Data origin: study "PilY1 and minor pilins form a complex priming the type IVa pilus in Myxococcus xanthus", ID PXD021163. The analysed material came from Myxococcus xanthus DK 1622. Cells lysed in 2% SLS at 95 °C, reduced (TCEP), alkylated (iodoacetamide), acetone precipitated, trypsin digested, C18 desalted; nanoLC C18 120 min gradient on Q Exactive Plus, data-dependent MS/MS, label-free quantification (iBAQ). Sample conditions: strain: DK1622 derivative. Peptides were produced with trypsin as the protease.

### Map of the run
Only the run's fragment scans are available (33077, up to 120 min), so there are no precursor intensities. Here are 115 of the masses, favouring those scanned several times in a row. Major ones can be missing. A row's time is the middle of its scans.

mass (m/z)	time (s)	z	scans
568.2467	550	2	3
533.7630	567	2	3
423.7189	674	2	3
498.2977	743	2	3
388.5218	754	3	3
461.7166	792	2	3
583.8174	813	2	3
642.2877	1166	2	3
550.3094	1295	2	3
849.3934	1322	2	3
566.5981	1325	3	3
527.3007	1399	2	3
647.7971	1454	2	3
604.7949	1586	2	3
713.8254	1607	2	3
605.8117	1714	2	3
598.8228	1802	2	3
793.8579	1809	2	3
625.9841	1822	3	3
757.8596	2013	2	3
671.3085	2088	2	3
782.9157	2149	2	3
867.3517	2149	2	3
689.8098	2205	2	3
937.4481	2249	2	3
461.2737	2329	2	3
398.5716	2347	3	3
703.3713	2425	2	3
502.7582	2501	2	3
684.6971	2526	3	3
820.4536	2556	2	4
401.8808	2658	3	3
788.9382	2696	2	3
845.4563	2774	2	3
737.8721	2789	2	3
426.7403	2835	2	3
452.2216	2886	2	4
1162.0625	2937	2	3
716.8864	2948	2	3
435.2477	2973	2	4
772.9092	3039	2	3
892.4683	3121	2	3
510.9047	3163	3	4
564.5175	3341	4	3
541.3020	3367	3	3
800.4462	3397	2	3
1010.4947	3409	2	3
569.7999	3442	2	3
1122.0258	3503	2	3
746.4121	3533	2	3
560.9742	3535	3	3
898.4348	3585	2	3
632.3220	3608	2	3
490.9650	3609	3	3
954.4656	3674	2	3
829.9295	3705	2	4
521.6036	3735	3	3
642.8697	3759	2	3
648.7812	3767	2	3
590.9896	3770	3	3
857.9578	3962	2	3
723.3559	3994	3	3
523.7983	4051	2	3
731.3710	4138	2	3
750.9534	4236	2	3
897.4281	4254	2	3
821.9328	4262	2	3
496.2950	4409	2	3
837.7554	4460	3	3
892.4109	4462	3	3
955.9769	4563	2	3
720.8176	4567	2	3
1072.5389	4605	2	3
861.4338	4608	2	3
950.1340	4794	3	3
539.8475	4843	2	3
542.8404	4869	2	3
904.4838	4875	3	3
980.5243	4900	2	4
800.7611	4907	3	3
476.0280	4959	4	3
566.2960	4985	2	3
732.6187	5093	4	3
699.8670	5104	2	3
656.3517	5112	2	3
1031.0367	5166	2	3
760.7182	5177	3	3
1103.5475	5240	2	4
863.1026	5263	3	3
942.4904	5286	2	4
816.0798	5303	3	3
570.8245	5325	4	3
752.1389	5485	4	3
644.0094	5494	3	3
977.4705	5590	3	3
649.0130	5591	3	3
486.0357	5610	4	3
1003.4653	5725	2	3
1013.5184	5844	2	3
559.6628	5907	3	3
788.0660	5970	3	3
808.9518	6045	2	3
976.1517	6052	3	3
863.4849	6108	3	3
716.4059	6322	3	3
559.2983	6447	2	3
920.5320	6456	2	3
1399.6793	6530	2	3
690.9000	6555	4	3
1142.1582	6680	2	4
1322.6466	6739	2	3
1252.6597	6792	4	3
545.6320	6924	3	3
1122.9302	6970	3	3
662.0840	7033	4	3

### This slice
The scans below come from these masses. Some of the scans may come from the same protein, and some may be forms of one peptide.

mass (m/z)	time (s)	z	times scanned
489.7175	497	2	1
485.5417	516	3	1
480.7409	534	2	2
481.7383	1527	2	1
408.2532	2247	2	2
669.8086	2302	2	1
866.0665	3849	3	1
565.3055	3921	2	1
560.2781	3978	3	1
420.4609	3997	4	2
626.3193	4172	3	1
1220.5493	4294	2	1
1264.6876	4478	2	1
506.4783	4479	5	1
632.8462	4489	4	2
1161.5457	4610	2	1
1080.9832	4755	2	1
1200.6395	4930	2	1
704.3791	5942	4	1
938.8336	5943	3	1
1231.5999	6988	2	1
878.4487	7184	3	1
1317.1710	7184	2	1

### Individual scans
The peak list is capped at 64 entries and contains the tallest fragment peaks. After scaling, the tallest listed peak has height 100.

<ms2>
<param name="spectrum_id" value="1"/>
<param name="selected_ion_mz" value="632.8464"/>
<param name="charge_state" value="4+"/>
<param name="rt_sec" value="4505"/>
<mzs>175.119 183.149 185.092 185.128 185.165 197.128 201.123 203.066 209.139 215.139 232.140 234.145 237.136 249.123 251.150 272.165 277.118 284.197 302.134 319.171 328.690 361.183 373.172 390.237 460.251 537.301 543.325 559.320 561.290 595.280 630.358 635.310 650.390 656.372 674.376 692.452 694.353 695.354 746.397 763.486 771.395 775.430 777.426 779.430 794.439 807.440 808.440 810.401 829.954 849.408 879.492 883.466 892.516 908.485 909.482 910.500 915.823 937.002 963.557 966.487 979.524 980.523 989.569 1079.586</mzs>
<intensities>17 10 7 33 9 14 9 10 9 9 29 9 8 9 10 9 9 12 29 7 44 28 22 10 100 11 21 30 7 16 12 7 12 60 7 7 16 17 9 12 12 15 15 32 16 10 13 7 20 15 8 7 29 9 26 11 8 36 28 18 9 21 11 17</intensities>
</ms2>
Matches:
1) KLHLSLAFNPSHLEAVDPVVEGR, 0.99
Peak identities: 175.119: y1; 185.092: int. PS; 185.128: int. LA; 197.128: int. PV; 201.123: int. LS; 232.140: y2; 251.150: int. LH; 328.690: y6(2+); 361.183: y3; 460.251: y4; 559.320: y5; 635.310: int. PSHLEA; 656.372: y6; 692.452: b6; 695.354: y13-18(2+); 763.486: b7; 771.395: y7; 794.439: b14(2+); 829.954: b15(2+); 879.492: b16(2+); 937.002: b17(2+)

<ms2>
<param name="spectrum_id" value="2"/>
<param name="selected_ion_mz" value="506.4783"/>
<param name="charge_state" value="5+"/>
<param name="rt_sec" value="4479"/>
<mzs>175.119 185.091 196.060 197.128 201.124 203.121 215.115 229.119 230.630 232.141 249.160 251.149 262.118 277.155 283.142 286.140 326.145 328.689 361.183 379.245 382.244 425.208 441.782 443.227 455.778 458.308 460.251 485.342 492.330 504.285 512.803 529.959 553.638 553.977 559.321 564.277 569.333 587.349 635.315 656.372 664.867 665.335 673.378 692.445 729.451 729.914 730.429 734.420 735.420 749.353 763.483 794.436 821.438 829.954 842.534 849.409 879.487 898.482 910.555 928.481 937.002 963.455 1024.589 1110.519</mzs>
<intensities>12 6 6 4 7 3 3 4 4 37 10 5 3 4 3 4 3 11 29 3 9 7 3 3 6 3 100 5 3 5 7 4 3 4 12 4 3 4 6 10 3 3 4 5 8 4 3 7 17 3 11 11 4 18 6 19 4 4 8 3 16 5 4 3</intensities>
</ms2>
Same neutral mass as scan 1, at another charge and at about the same time. The peaks in common include scan 1's b17(2+), y1, y2, y3, y4, y5, y6 and y6(2+).
Matches:
1) KLHLSLAFNPSHLEAVDPVVEGR, 0.99
Peak identities: 175.119: y1; 185.091: int. PS; 197.128: int. PV; 201.124: int. LS; 215.115: y2-17; 229.119: int. VE; 230.630: y4(2+); 232.141: y2; 251.149: int. LH; 262.118: int. FN; 286.140: int. AVD; 328.689: y6(2+); 361.183: y3; 379.245: b3; 382.244: b7(2+); 443.227: y4-17; 455.778: b8(2+); 460.251: y4; 492.330: b4; 504.285: b9-17(2+); 512.803: b9(2+); 529.959: b14(3+); 553.638: b15(3+); 553.977: b15(3+)+i; 559.321: y5; 564.277: int. PSHLE; 635.315: int. PSHLEA; 656.372: y6; 673.378: b12(2+); 692.445: b6; 729.914: b13(2+); 763.483: b7; 794.436: b14(2+); 821.438: b15-17(2+); 829.954: b15(2+); 879.487: b16(2+); 910.555: b8; 928.481: b17-17(2+); 937.002: b17(2+); 1024.589: b9

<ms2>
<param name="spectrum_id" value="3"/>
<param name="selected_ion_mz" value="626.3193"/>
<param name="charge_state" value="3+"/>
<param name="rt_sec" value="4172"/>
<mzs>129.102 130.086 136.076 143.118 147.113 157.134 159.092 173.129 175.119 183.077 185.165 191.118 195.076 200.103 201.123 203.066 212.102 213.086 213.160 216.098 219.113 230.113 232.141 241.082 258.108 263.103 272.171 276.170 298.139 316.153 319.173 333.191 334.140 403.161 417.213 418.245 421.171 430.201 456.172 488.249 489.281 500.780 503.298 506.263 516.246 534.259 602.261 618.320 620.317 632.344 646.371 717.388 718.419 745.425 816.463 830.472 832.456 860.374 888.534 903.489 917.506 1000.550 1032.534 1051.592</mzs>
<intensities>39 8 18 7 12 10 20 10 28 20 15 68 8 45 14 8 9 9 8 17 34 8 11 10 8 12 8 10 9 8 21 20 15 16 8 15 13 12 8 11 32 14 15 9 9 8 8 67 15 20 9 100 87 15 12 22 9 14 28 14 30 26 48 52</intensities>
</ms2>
Matches:
1) QESQFKEPSALEGLWK, 0.99
Peak identities: 129.102: y1-18; 130.086: y1-17; 147.113: y1; 159.092: imm W; 230.113: a2; 241.082: b2-17; 258.108: b2; 333.191: y2; 430.201: b7-18(2+); 456.172: b4-17; 500.780: y9(2+); 503.298: y4; 602.261: b5-18; 620.317: parent-18(3+); 632.344: y5; 745.425: y6; 816.463: y7; 860.374: b7-17; 903.489: y8; 1000.550: y9

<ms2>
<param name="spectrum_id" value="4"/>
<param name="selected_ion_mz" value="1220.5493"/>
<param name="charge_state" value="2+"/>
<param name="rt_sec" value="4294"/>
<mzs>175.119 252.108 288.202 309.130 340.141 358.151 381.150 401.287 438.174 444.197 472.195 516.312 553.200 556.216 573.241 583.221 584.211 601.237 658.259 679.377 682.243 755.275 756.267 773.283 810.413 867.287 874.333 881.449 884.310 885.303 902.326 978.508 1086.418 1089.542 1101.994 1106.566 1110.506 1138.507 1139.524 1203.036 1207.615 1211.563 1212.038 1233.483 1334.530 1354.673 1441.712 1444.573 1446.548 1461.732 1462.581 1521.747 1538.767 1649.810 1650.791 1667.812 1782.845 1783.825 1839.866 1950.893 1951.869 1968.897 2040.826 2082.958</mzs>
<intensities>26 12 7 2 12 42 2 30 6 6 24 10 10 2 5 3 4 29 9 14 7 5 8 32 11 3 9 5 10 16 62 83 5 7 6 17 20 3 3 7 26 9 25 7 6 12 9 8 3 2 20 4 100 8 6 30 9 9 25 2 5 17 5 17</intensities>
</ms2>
Matches:
1) YGHNEGDEPSFTQPAMYDIIR, 0.99
Peak identities: 175.119: y1; 252.108: int. HN; 288.202: y2; 309.130: int. GHN; 340.141: b3-18; 358.151: b3; 381.150: int. HNE; 401.287: y3; 438.174: int. GHNE; 444.197: a4; 472.195: b4; 516.312: y4; 573.241: a5; 583.221: b5-18; 584.211: b5-17; 601.237: b5; 658.259: b6; 679.377: y5; 755.275: b7-18; 756.267: b7-17; 773.283: b7; 810.413: y6; 874.333: a8; 881.449: y7; 884.310: b8-18; 885.303: b8-17; 902.326: b8; 978.508: y8; 1086.418: b10; 1089.542: y9-17; 1101.994: y19-17(2+); 1106.566: y9; 1110.506: y19(2+); 1207.615: y10; 1212.038: parent-17(2+); 1233.483: b11; 1334.530: b12; 1354.673: y11; 1441.712: y12; 1444.573: b13-18; 1462.581: b13; 1521.747: y13-17; 1538.767: y13; 1649.810: y14-18; 1650.791: y14-17; 1667.812: y14; 1782.845: y15; 1839.866: y16; 1950.893: y17-18; 1951.869: y17-17; 1968.897: y17; 2082.958: y18

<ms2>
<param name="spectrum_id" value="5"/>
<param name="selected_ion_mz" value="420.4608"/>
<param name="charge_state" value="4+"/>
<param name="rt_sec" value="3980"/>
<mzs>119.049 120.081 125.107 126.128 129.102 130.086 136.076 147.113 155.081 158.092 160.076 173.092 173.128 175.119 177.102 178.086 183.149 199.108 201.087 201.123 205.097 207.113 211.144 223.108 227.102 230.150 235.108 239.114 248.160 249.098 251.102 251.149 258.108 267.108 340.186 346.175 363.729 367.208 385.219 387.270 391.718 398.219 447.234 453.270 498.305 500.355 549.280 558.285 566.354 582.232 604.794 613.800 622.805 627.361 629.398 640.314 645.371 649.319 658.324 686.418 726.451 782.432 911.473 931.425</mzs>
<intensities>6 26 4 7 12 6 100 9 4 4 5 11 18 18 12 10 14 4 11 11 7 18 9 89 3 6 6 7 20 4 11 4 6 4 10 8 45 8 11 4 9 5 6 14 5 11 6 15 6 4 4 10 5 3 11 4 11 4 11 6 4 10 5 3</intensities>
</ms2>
Matches:
1) LSYAEGFEHFLHTK, 0.99
Peak identities: 120.081: imm F; 129.102: y1-18; 130.086: y1-17; 136.076: imm Y; 147.113: y1; 173.092: int. AE-28; 173.128: a2; 177.102: int. GF-28; 201.087: int. AE; 201.123: b2; 205.097: int. GF; 207.113: int. YA-28; 223.108: int. SY-28; 230.150: y2-18; 235.108: int. YA; 239.114: int. HT; 248.160: y2; 249.098: int. EH-18; 251.102: int. SY; 251.149: int. LH; 258.108: int. AEG; 267.108: int. EH; 346.175: b3-18; 367.208: y3-18; 385.219: y3; 391.718: y6(2+); 398.219: int. HFL; 447.234: y7-18(2+); 498.305: y4; 549.280: y9-18(2+); 558.285: y9(2+); 613.800: y10-18(2+); 622.805: y10(2+); 627.361: y5-18; 645.371: y5; 649.319: y11-18(2+); 658.324: y11(2+); 782.432: y6; 911.473: y7

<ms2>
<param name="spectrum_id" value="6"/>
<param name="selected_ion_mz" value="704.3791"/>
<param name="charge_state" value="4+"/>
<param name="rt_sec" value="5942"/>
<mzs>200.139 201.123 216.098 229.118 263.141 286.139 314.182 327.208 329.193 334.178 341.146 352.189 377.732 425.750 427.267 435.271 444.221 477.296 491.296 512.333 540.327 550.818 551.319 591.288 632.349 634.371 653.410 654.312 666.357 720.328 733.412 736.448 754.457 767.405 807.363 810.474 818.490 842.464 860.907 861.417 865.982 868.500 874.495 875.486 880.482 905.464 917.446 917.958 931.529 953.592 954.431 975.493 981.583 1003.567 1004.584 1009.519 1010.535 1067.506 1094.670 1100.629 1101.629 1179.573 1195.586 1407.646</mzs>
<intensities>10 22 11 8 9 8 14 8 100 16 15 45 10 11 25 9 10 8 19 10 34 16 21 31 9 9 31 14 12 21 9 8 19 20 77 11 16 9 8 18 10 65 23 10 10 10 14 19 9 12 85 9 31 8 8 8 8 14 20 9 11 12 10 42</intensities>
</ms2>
Matches:
1) GRLNVLTNILGKQPDQIFSEFDGPR, 0.99
Peak identities: 216.098: int. TN; 314.182: int. GKQ; 327.208: b3; 329.193: y3; 341.146: int. QPD; 377.732: b7(2+); 425.750: b8-18(2+); 427.267: b12(3+); 444.221: y4; 491.296: b9(2+); 512.333: a5; 540.327: b5; 591.288: y5; 653.410: b6; 720.328: y6; 736.448: b7-18; 754.457: b7; 807.363: y7; 810.474: b15(2+); 860.907: y15(2+); 865.982: b16-17(2+); 868.500: b8; 874.495: b16(2+); 953.592: a9; 954.431: y8; 981.583: b9; 1067.506: y9; 1094.670: b10; 1195.586: y10; 1407.646: y12

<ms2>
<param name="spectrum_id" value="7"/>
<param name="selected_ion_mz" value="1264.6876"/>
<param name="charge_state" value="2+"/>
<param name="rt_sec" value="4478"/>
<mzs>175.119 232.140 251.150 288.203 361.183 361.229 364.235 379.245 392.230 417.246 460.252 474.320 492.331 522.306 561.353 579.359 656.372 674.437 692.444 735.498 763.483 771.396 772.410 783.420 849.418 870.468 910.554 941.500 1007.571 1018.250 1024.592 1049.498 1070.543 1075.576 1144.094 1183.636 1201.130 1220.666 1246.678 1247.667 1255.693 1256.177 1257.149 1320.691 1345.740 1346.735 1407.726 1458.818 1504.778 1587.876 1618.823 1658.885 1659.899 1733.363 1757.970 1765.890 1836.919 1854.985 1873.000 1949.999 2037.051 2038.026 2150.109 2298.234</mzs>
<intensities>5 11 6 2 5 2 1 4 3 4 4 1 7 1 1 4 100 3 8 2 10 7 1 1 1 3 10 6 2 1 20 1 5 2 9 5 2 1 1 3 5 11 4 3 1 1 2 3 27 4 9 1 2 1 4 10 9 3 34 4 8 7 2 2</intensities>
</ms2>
The same neutral mass as scan 1, in a different charge state and at about the same time. The peaks in common include that scan's b6, b7, y1, y2, y3, y4, y6 and y7.
Matches:
1) KLHLSLAFNPSHLEAVDPVVEGR, 0.99
Peak identities: 175.119: y1; 232.140: y2; 251.150: int. LH; 361.183: y3; 361.229: b3-18; 364.235: int. LHL; 379.245: b3; 460.252: y4; 474.320: b4-18; 492.331: b4; 561.353: b5-18; 579.359: b5; 656.372: y6; 674.437: b6-18; 692.444: b6; 763.483: b7; 771.396: y7; 870.468: y8; 910.554: b8; 941.500: y9; 1007.571: b9-17; 1024.592: b9; 1070.543: y10; 1075.576: y20(2+); 1144.094: y21(2+); 1183.636: y11; 1255.693: parent-18(2+); 1256.177: parent-17(2+); 1320.691: y12; 1345.740: b12; 1346.735: b12+i; 1407.726: y13; 1458.818: b13; 1504.778: y14; 1587.876: b14; 1618.823: y15; 1658.885: b15; 1757.970: b16; 1765.890: y16; 1836.919: y17; 1854.985: b17-18; 1873.000: b17; 1949.999: y18; 2037.051: y19; 2150.109: y20

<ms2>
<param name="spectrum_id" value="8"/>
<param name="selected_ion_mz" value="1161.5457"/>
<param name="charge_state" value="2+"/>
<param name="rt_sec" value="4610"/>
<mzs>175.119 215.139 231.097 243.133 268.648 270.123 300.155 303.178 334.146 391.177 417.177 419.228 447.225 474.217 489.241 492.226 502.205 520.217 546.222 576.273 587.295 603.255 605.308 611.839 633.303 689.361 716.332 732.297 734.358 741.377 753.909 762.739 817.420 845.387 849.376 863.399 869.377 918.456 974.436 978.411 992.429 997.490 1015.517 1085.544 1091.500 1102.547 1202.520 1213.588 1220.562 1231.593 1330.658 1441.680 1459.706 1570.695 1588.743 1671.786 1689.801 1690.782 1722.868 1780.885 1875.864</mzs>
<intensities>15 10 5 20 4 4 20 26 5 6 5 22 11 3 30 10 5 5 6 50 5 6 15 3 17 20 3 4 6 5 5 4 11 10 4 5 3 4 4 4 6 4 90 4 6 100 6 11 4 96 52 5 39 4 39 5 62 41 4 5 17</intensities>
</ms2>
Matches:
1) LEGFWTEEVESPTQLSGEQR, 0.99
Peak identities: 175.119: y1; 215.139: a2; 231.097: int. TE; 243.133: b2; 300.155: b3; 303.178: y2; 391.177: int. GFW; 417.177: int. WTE; 419.228: a4; 447.225: b4; 489.241: y4; 492.226: int. GFWT; 520.217: int. EGFW; 546.222: int. WTEE; 576.273: y5; 605.308: a5; 633.303: b5; 689.361: y6; 716.332: b6-18; 734.358: b6; 817.420: y7; 845.387: y15(2+); 863.399: b7; 918.456: y8; 974.436: b8-18; 992.429: b8; 997.490: y9-18; 1015.517: y9; 1085.544: y10-17; 1091.500: b9; 1102.547: y10; 1202.520: b10-18; 1213.588: y11-18; 1220.562: b10; 1231.593: y11; 1330.658: y12; 1441.680: y13-18; 1459.706: y13; 1588.743: y14; 1671.786: y15-18; 1689.801: y15; 1875.864: y16

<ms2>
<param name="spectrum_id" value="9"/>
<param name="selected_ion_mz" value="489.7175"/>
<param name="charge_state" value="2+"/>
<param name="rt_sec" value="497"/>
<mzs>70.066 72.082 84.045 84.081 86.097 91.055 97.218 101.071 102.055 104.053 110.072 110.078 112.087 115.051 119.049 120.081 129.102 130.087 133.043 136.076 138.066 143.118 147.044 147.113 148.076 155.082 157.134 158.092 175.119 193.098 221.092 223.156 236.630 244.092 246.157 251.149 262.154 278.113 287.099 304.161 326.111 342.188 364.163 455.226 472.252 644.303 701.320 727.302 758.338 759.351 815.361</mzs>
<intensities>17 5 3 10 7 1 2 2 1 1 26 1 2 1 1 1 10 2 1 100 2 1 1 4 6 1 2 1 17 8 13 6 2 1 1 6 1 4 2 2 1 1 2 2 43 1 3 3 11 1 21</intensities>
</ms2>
Matches:
1) YGGGGDPAER, 0.99
Peak identities: 70.066: imm P; 84.045: imm E-18; 102.055: imm E; 112.087: imm R-17; 115.051: int. GG; 136.076: imm Y; 158.092: y1-17; 175.119: y1; 193.098: a2; 221.092: b2; 278.113: b3; 287.099: int. GGGD; 304.161: y2; 455.226: y4-17; 472.252: y4; 644.303: y6; 701.320: y7; 758.338: y8; 815.361: y9

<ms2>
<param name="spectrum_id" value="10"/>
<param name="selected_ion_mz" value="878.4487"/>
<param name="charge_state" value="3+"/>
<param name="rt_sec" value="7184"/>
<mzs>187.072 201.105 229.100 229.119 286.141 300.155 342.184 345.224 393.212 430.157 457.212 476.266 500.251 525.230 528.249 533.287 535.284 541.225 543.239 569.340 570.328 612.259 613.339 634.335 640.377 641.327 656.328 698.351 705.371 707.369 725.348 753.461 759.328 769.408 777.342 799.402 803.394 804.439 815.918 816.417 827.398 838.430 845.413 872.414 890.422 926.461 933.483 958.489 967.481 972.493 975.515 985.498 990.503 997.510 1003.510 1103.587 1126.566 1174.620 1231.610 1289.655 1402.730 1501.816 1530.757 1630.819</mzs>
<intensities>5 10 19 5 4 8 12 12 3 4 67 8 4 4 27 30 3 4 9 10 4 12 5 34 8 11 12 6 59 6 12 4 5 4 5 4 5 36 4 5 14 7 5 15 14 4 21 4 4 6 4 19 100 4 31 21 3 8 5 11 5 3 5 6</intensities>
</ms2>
Matches:
1) FSLDGGEALIPMLDALGEVATGMGLR, 0.99
Peak identities: 187.072: int. GE; 201.105: int. PM-28; 229.100: int. PM; 229.119: int. LD; 286.141: int. LDG; 300.155: int. LDA; 342.184: int. IPM; 345.224: y3; 457.212: int. PMLD; 476.266: y4; 528.249: int. PMLDA; 533.287: y5; 634.335: y6; 705.371: y7; 759.328: b8-18; 777.342: b8; 804.439: y8; 815.918: y16(2+); 816.417: y16(2+)+i; 872.414: b9-18; 890.422: b9; 933.483: y9; 972.493: y10-18; 975.515: a10; 985.498: b10-18; 990.503: y10; 1003.510: b10; 1103.587: y11; 1174.620: y12; 1231.610: b12; 1289.655: y13; 1402.730: y14; 1530.757: b15; 1630.819: y16

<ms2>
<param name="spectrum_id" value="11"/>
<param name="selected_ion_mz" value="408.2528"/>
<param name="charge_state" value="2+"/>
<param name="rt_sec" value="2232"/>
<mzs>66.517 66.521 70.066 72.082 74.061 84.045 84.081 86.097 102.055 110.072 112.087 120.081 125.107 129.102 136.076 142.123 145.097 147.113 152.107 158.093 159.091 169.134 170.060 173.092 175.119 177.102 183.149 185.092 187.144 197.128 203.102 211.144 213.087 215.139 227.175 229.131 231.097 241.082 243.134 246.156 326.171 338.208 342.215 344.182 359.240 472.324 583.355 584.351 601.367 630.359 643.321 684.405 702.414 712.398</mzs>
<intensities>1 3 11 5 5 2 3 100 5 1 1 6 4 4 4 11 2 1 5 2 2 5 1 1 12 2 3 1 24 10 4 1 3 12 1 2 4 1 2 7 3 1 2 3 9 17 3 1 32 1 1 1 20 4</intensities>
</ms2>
Matches:
1) LTELLAR, 0.98
Peak identities: 74.061: imm T; 84.045: imm E-18; 86.097: imm L/I; 102.055: imm E; 112.087: imm R-17; 158.093: y1-17; 175.119: y1; 187.144: a2; 197.128: b2-18; 203.102: int. TE-28; 213.087: int. TE-18; 215.139: b2; 227.175: int. LL; 229.131: y2-17; 231.097: int. TE; 243.134: int. EL; 246.156: y2; 326.171: b3-18; 342.215: y3-17; 344.182: b3; 359.240: y3; 472.324: y4; 583.355: y5-18; 601.367: y5; 684.405: y6-18; 702.414: y6

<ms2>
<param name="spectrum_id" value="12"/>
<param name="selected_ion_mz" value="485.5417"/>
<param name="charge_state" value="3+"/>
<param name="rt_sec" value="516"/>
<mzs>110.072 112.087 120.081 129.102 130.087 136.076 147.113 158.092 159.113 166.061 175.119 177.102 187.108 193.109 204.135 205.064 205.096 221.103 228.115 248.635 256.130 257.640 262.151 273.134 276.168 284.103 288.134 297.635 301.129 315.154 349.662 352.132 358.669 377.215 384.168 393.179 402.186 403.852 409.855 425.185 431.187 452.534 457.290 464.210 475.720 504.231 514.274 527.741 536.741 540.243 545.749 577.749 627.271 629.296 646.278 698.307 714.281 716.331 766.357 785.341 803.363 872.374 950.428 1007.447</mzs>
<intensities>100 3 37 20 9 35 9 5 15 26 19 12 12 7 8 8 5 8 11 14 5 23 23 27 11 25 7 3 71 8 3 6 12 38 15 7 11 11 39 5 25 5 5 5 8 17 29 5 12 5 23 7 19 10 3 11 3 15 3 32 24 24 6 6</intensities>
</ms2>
Matches:
1) YHM[Oxidation]GFSSDHTTR, 0.99
Peak identities: 110.072: imm H; 112.087: imm R-17; 120.081: imm F; 136.076: imm Y; 158.092: y1-17; 175.119: y1; 177.102: int. GF-28; 205.064: int. M[Oxidation]G; 205.096: int. GF; 248.635: y4-18(2+); 257.640: y4(2+); 273.134: a2; 276.168: y2; 301.129: b2; 315.154: y5(2+); 349.662: y6-18(2+); 352.132: int. M[Oxidation]GF; 358.669: y6(2+); 377.215: y3; 384.168: b3-64; 393.179: y7-18(2+); 402.186: y7(2+); 431.187: y11(3+); 464.210: parent-64(3+); 475.720: y8(2+); 504.231: y9(2+); 514.274: y4; 545.749: y10-64(2+); 577.749: y10(2+); 629.296: y5; 646.278: y11(2+); 716.331: y6; 803.363: y7; 950.428: y8; 1007.447: y9
Probably co-isolated: VSSASYDSR/2 at m/z 486.22, with 187.108: b2; 262.151: y2; 540.243: y4; 627.271: y5; 698.307: y6; 785.341: y7; 872.374: y8

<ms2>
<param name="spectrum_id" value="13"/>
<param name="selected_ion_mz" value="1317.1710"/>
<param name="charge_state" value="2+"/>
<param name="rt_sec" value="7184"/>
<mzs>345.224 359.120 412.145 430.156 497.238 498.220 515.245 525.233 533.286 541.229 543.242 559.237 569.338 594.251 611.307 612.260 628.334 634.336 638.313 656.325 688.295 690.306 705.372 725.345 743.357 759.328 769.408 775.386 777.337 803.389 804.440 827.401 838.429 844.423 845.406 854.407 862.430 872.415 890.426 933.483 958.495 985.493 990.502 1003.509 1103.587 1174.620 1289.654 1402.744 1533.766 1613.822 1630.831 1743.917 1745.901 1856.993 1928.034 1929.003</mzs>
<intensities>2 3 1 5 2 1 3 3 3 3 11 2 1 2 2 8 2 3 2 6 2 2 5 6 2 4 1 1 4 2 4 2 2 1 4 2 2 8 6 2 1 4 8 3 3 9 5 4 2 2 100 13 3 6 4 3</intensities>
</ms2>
The same neutral mass as scan 10, at another charge and at about the same time. Shared peaks include scan 10's y8, y9, y10, y11, y12, y13, y14 and y16.
Matches:
1) FSLDGGEALIPMLDALGEVATGMGLR, 0.99
Peak identities: 345.224: y3; 359.120: int. DGGE; 533.286: y5; 634.336: y6; 688.295: b7-18; 705.372: y7; 759.328: b8-18; 777.337: b8; 804.440: y8; 862.430: a9; 872.415: b9-18; 890.426: b9; 933.483: y9; 985.493: b10-18; 990.502: y10; 1003.509: b10; 1103.587: y11; 1174.620: y12; 1289.654: y13; 1402.744: y14; 1533.766: y15; 1630.831: y16; 1743.917: y17; 1856.993: y18; 1928.034: y19

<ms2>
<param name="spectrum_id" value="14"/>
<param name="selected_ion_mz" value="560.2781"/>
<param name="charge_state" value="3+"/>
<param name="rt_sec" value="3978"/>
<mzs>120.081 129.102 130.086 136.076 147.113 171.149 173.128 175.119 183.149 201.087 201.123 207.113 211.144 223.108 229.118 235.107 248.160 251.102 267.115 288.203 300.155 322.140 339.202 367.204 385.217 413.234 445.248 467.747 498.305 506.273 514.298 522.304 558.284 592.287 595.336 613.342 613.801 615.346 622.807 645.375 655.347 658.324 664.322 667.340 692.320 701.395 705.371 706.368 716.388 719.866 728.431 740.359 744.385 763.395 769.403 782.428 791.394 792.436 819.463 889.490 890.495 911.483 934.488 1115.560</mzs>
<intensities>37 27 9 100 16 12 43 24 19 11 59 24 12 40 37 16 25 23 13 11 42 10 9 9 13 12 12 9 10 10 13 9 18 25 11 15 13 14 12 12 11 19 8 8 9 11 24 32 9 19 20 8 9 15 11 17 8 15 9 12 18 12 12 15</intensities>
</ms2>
The same neutral mass as scan 5, in a different charge state and at about the same time. Shared peaks include that scan's y3, y4, y5, y6, y7, y9(2+), y10(2+) and y11(2+).
Matches:
1) LSYAEGFEHFLHTK, 0.99
Peak identities: 120.081: imm F; 129.102: y1-18; 130.086: y1-17; 136.076: imm Y; 147.113: y1; 173.128: a2; 201.123: b2; 248.160: y2; 322.140: int. SYA; 367.204: y3-18; 385.217: y3; 498.305: y4; 558.284: y9(2+); 613.801: y10-18(2+); 622.807: y10(2+); 645.375: y5; 658.324: y11(2+); 782.428: y6; 911.483: y7; 1115.560: y9

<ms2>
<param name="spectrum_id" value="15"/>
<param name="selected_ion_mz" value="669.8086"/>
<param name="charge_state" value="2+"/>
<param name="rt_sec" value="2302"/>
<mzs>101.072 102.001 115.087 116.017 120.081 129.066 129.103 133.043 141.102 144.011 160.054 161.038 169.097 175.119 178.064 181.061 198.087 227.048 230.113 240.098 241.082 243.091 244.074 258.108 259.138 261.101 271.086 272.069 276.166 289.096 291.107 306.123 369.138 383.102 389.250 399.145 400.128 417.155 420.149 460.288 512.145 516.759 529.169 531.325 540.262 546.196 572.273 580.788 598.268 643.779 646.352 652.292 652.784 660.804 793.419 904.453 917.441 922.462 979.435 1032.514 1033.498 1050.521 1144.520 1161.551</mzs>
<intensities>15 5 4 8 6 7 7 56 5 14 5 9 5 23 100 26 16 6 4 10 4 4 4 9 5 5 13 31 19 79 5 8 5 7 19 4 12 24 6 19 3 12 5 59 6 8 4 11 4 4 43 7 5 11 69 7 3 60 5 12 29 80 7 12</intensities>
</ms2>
Matches:
1) C[Carbamidomethyl]QQEFDAALTR, 0.99
Peak identities: 101.072: imm Q; 120.081: imm F; 133.043: a1; 175.119: y1; 230.113: int. QE-28; 240.098: int. QE-18; 258.108: int. QE; 259.138: y2-17; 261.101: a2; 271.086: b2-18; 272.069: b2-17; 276.166: y2; 289.096: b2; 389.250: y3; 399.145: b3-18; 400.128: b3-17; 417.155: b3; 460.288: y4; 516.759: y9-18(2+); 529.169: b4-17; 531.325: y5; 546.196: b4; 580.788: y10-18(2+); 646.352: y6; 660.804: parent-18(2+); 793.419: y7; 904.453: y8-18; 922.462: y8; 1032.514: y9-18; 1033.498: y9-17; 1050.521: y9; 1161.551: y10-17

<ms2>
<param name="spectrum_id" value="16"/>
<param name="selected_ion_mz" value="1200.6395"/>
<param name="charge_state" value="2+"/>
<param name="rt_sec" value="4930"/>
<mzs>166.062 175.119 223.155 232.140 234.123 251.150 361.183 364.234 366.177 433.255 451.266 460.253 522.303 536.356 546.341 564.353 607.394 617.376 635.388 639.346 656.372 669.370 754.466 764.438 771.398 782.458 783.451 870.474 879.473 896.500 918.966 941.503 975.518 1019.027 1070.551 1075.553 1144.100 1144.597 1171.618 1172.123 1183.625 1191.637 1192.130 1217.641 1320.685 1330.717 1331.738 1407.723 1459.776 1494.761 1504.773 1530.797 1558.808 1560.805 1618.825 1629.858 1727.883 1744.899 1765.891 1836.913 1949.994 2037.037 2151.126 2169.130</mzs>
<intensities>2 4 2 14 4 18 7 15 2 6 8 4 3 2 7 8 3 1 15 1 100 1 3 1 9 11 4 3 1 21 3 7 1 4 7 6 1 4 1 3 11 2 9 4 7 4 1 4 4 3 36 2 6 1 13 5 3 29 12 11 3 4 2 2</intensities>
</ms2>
Relative to scan 2, the neutral mass is about 128.09 Da lighter. Recurring here: that scan's y1, y2, y3, y4 and y6. Shifted by that mass: that scan's b3 to 251.150 (b2 here), b4 to 364.234 (b3 here), b6 to 564.353 (b5 here), b7 to 635.388 (b6 here), b8 to 782.458 (b7 here).
Matches:
1) LHLSLAFNPSHLEAVDPVVEGR, 0.99
Peak identities: 175.119: y1; 223.155: a2; 232.140: y2; 251.150: b2; 361.183: y3; 364.234: b3; 433.255: b4-18; 451.266: b4; 460.253: y4; 536.356: a5; 546.341: b5-18; 564.353: b5; 607.394: a6; 617.376: b6-18; 635.388: b6; 639.346: y6-17; 656.372: y6; 754.466: a7; 764.438: b7-18; 771.398: y7; 782.458: b7; 870.474: y8; 879.473: b8-17; 896.500: b8; 918.966: y17(2+); 941.503: y9; 975.518: y18(2+); 1019.027: y19(2+); 1070.551: y10; 1075.553: y20(2+); 1144.100: y21(2+); 1183.625: y11; 1191.637: parent-18(2+); 1192.130: parent-17(2+); 1217.641: b11; 1320.685: y12; 1330.717: b12; 1407.723: y13; 1459.776: b13; 1504.773: y14; 1530.797: b14; 1618.825: y15; 1629.858: b15; 1727.883: b16-17; 1744.899: b16; 1765.891: y16; 1836.913: y17; 1949.994: y18; 2037.037: y19; 2151.126: b20-18; 2169.130: b20

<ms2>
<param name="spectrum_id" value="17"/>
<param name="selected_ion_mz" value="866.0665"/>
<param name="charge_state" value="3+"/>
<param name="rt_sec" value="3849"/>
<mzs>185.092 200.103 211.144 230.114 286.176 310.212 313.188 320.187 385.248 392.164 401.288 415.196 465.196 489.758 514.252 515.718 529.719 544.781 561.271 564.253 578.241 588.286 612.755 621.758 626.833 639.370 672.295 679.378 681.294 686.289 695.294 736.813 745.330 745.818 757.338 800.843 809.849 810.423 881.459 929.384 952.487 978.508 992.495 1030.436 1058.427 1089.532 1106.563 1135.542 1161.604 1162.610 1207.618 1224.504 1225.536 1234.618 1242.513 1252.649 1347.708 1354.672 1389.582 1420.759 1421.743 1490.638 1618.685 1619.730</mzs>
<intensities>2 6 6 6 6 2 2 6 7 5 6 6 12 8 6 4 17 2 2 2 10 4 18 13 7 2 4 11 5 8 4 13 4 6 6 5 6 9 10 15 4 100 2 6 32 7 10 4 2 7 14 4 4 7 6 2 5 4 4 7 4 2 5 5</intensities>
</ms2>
Relative to scan 4, this peptide measures about 156.09 Da heavier. The peaks in common include that scan's y3, y5, y6, y7, y8, y9, y10 and y11. Moved by the same mass: scan 4's b3 to 514.252 (b4 here), b5 to 757.338 (b6 here), b7 to 929.384 (b8 here), b8 to 1058.427 (b9 here), b10 to 1242.513 (b11 here).
Matches:
1) RYGHNEGDEPSFTQPAMYDIIR, 0.99
Peak identities: 185.092: int. PS; 230.114: int. TQ; 401.288: y3; 465.196: b8(2+); 489.758: y8(2+); 514.252: b4; 529.719: b9(2+); 544.781: y9-18(2+); 561.271: int. PSFTQ; 578.241: b10(2+); 612.755: b11-18(2+); 621.758: b11(2+); 679.378: y5; 686.289: b12-18(2+); 695.294: b12(2+); 736.813: b13-18(2+); 745.818: b13(2+); 757.338: b6; 800.843: b14-18(2+); 809.849: b14(2+); 810.423: y6; 881.459: y7; 929.384: b8; 978.508: y8; 1030.436: a9; 1058.427: b9; 1089.532: y9-17; 1106.563: y9; 1207.618: y10; 1224.504: b11-18; 1242.513: b11; 1354.672: y11; 1389.582: b12; 1490.638: b13; 1618.685: b14

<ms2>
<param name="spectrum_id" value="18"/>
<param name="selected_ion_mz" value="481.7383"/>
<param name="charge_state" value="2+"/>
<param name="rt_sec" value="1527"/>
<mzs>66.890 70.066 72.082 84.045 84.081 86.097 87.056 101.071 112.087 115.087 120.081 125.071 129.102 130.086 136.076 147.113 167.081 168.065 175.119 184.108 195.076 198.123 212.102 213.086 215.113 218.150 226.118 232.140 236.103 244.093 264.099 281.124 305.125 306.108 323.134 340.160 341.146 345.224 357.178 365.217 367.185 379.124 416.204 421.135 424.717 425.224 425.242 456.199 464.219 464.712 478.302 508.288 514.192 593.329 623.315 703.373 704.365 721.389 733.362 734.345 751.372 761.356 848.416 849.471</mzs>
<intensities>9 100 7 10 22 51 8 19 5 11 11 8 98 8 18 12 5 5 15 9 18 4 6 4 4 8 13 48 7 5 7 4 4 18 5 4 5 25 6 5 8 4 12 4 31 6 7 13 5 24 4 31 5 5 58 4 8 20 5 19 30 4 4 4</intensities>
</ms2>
Matches:
1) NPQDYLGR, 0.99
Peak identities: 70.066: imm P; 84.045: imm Q-17; 86.097: imm L/I; 87.056: a1; 101.071: imm Q; 112.087: imm R-17; 136.076: imm Y; 175.119: y1; 184.108: a2; 195.076: b2-17; 198.123: int. PQ-28; 212.102: b2; 215.113: y2-17; 226.118: int. PQ; 232.140: y2; 244.093: int. QD; 323.134: b3-17; 340.160: b3; 341.146: int. PQD; 345.224: y3; 367.185: y6-18(2+); 416.204: y7-17(2+); 424.717: y7(2+); 508.288: y4; 623.315: y5; 733.362: y6-18; 734.345: y6-17; 751.372: y6

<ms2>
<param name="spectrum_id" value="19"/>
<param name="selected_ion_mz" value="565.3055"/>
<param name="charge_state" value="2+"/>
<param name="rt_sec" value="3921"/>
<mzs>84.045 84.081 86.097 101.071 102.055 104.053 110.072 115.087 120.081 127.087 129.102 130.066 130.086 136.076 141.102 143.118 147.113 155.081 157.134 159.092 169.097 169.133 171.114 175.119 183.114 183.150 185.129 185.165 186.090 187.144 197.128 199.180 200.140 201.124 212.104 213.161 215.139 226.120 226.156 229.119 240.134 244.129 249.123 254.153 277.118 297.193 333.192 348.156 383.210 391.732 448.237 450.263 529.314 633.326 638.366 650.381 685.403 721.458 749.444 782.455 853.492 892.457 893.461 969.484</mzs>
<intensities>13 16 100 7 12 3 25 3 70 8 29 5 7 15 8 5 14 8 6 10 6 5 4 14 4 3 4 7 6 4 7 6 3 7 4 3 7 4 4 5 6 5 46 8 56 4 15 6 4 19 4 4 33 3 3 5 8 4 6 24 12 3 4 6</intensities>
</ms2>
Matches:
1) FEAPGVPVWK, 0.99
Peak identities: 84.045: imm E-18; 84.081: imm K-17; 102.055: imm E; 120.081: imm F; 127.087: int. PG-28; 129.102: y1-18; 130.086: y1-17; 141.102: int. AP-28; 147.113: y1; 155.081: int. PG; 159.092: imm W; 169.097: int. AP; 169.133: int. VP-28; 197.128: int. VP; 226.120: int. APG; 249.123: a2; 277.118: b2; 333.192: y2; 348.156: b3; 383.210: int. PVW; 391.732: y7(2+); 529.314: y4; 685.403: y6; 782.455: y7; 853.492: y8

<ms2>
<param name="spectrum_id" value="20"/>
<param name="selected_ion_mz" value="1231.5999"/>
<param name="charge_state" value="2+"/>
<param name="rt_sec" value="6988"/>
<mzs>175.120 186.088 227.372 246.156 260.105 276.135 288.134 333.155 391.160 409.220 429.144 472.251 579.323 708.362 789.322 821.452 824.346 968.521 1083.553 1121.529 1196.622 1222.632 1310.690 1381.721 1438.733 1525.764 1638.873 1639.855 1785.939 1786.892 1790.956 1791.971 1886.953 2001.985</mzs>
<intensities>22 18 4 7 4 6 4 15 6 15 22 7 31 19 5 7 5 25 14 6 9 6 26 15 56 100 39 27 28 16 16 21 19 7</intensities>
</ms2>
Matches:
1) ANFQDTFLSGANIDFIEGLYAR, 0.99
Peak identities: 175.120: y1; 186.088: b2; 246.156: y2; 276.135: int. FQ; 333.155: b3; 391.160: int. FQD; 409.220: y3; 579.323: y5; 708.362: y6; 821.452: y7; 824.346: b7; 968.521: y8; 1083.553: y9; 1196.622: y10; 1310.690: y11; 1381.721: y12; 1438.733: y13; 1525.764: y14; 1638.873: y15; 1785.939: y16; 1886.953: y17; 2001.985: y18

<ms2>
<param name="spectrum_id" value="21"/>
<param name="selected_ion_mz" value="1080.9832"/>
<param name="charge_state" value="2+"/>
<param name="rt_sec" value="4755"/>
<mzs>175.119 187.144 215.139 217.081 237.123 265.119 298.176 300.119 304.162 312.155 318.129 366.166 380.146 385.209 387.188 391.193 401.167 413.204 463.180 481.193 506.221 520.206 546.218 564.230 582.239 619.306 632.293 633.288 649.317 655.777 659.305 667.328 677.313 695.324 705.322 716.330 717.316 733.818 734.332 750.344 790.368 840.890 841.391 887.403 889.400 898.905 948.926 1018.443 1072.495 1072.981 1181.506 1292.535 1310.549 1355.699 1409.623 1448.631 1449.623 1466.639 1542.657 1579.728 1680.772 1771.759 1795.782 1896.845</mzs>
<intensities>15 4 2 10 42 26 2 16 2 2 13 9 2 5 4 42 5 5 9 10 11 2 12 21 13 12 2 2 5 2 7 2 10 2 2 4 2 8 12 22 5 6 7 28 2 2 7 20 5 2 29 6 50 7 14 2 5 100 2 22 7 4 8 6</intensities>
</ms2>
Matches:
1) TYTDTIGVEYMHMLDSER, 0.99
Peak identities: 175.119: y1; 187.144: int. TI-28; 215.139: int. TI; 217.081: int. TD; 237.123: a2; 265.119: b2; 300.119: int. TDT-18; 304.162: y2; 318.129: int. TDT; 366.166: b3; 380.146: int. YTD; 387.188: int. DTIG; 391.193: y3; 463.180: b4-18; 481.193: b4; 506.221: y4; 564.230: b5-18; 582.239: b5; 619.306: y5; 655.777: y10(2+); 667.328: a6; 677.313: b6-18; 695.324: b6; 733.818: y12(2+); 734.332: b7-18; 750.344: y6; 790.368: y13(2+); 840.890: y14(2+); 841.391: y14(2+)+i; 887.403: y7; 889.400: y15-18(2+); 948.926: y16(2+); 1018.443: y8; 1181.506: y9; 1292.535: y10-18; 1310.549: y10; 1409.623: y11; 1448.631: y12-18; 1449.623: y12-17; 1466.639: y12; 1542.657: b13; 1579.728: y13; 1680.772: y14; 1795.782: y15; 1896.845: y16

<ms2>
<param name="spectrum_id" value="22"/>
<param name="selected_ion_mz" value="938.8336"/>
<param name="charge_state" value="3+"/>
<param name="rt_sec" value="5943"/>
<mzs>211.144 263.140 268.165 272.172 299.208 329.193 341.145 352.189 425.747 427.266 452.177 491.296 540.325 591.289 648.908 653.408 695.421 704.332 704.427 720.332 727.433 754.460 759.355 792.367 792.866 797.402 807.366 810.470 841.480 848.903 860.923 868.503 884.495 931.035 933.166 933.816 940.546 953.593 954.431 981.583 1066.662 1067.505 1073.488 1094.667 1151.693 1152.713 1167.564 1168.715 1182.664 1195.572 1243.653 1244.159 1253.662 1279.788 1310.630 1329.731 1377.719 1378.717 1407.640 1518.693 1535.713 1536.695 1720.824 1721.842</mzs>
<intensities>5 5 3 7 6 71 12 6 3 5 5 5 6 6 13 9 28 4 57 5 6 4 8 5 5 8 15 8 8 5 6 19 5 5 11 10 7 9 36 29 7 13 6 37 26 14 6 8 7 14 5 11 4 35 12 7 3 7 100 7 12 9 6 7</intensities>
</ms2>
The same neutral mass as scan 6, in a different charge state and at about the same time. The peaks in common include scan 6's y5, y6, y7, y8, y9, y10, y12 and y15(2+).
Matches:
1) GRLNVLTNILGKQPDQIFSEFDGPR, 0.99
Peak identities: 272.172: y2; 299.208: int. LGK; 329.193: y3; 341.145: int. QPD; 425.747: b8-18(2+); 427.266: int. LGKQ; 491.296: b9(2+); 540.325: b5; 591.289: y5; 653.408: b6; 695.421: b13-18(2+); 704.332: y12(2+); 704.427: b13(2+); 720.332: y6; 754.460: b7; 759.355: y13-18(2+); 807.366: y7; 810.470: b15(2+); 860.923: y15(2+); 868.503: b8; 931.035: b17(2+); 933.166: parent-17(3+); 953.593: a9; 954.431: y8; 981.583: b9; 1067.505: y9; 1094.667: b10; 1151.693: b11; 1195.572: y10; 1243.653: b22(2+); 1244.159: b22(2+)+i; 1279.788: b12; 1407.640: y12; 1518.693: y13-17; 1535.713: y13; 1720.824: y15

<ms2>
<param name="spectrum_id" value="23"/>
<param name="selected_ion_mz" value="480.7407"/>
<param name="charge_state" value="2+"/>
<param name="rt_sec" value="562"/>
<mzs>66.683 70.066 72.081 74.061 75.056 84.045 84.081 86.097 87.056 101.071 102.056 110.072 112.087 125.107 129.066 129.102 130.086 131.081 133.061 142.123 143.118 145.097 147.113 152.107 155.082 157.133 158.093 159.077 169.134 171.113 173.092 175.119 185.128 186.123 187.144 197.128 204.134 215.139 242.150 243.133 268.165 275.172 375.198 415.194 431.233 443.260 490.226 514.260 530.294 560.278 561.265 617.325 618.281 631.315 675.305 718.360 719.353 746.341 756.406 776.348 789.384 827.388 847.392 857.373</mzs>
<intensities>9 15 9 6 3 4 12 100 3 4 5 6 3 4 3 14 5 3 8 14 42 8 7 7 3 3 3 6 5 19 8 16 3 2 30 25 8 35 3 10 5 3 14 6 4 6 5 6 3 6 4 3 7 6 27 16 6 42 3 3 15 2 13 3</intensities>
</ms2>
Matches:
1) LTAGGADAER, 0.99
Peak identities: 74.061: imm T; 84.045: imm E-18; 86.097: imm L/I; 101.071: int. AG-28; 102.056: imm E; 112.087: imm R-17; 129.066: int. AG; 145.097: int. TA-28; 155.082: int. TA-18; 158.093: y1-17; 173.092: int. TA; 175.119: y1; 187.144: a2; 197.128: b2-18; 215.139: b2; 268.165: b3-18; 375.198: y3; 415.194: y9-18(2+); 490.226: y4; 561.265: y5; 618.281: y6; 675.305: y7; 746.341: y8; 847.392: y9
Probably co-isolated: GIASAEQQR/2 at m/z 480.25, with 171.113: b2; 242.150: b3; 431.233: y3; 560.278: y4; 631.315: y5; 789.384: y7

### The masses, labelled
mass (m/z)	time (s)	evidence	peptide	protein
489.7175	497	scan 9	YGGGGDPAER	BatD protein (Q1D0M5)
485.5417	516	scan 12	YHM[Oxidation]GFSSDHTTR	sucA
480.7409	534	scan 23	LTAGGADAER	BatD protein (Q1D0M5)
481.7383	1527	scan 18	NPQDYLGR	sucA
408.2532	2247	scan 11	LTELLAR	sucA
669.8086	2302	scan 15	C[Carbamidomethyl]QQEFDAALTR	sucA
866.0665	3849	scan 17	RYGHNEGDEPSFTQPAMYDIIR	sucA
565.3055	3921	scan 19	FEAPGVPVWK	BatD protein (Q1D0M5)
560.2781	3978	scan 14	LSYAEGFEHFLHTK	sucA
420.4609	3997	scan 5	LSYAEGFEHFLHTK	sucA
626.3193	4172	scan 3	QESQFKEPSALEGLWK	sucA
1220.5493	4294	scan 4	YGHNEGDEPSFTQPAMYDIIR	sucA
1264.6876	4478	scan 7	KLHLSLAFNPSHLEAVDPVVEGR	sucA
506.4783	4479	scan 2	KLHLSLAFNPSHLEAVDPVVEGR	sucA
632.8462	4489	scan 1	KLHLSLAFNPSHLEAVDPVVEGR	sucA
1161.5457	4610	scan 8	LEGFWTEEVESPTQLSGEQR	BatD protein (Q1D0M5)
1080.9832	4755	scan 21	TYTDTIGVEYMHMLDSER	sucA
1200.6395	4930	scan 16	LHLSLAFNPSHLEAVDPVVEGR	sucA
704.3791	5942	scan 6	GRLNVLTNILGKQPDQIFSEFDGPR	sucA
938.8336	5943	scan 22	GRLNVLTNILGKQPDQIFSEFDGPR	sucA
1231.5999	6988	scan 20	ANFQDTFLSGANIDFIEGLYAR	sucA
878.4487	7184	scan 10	FSLDGGEALIPMLDALGEVATGMGLR	sucA
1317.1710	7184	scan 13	FSLDGGEALIPMLDALGEVATGMGLR	sucA

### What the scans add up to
- Scans 1, 2, 3, 4, 5, 6, 7, 10, 11, 12, 13, 14, 15, 16, 17, 18, 20, 21 and 22: 14 peptides of oxoglutarate dehydrogenase (succinyl-transferring) (sucA, Q1CZK3). These scans cover residues 2-23, 165-171, 175-192, 221-234, 241-266, 276-308, 313-324, 328-350, 473-494, 525-535 and 538-553 of its 963 residues.
- Scans 8, 9, 19 and 23: 4 peptides of BatD protein (MXAN_5660, Q1D0M5). These scans cover residues 226-245, 471-480, 575-584 and 600-609 of its 624 residues.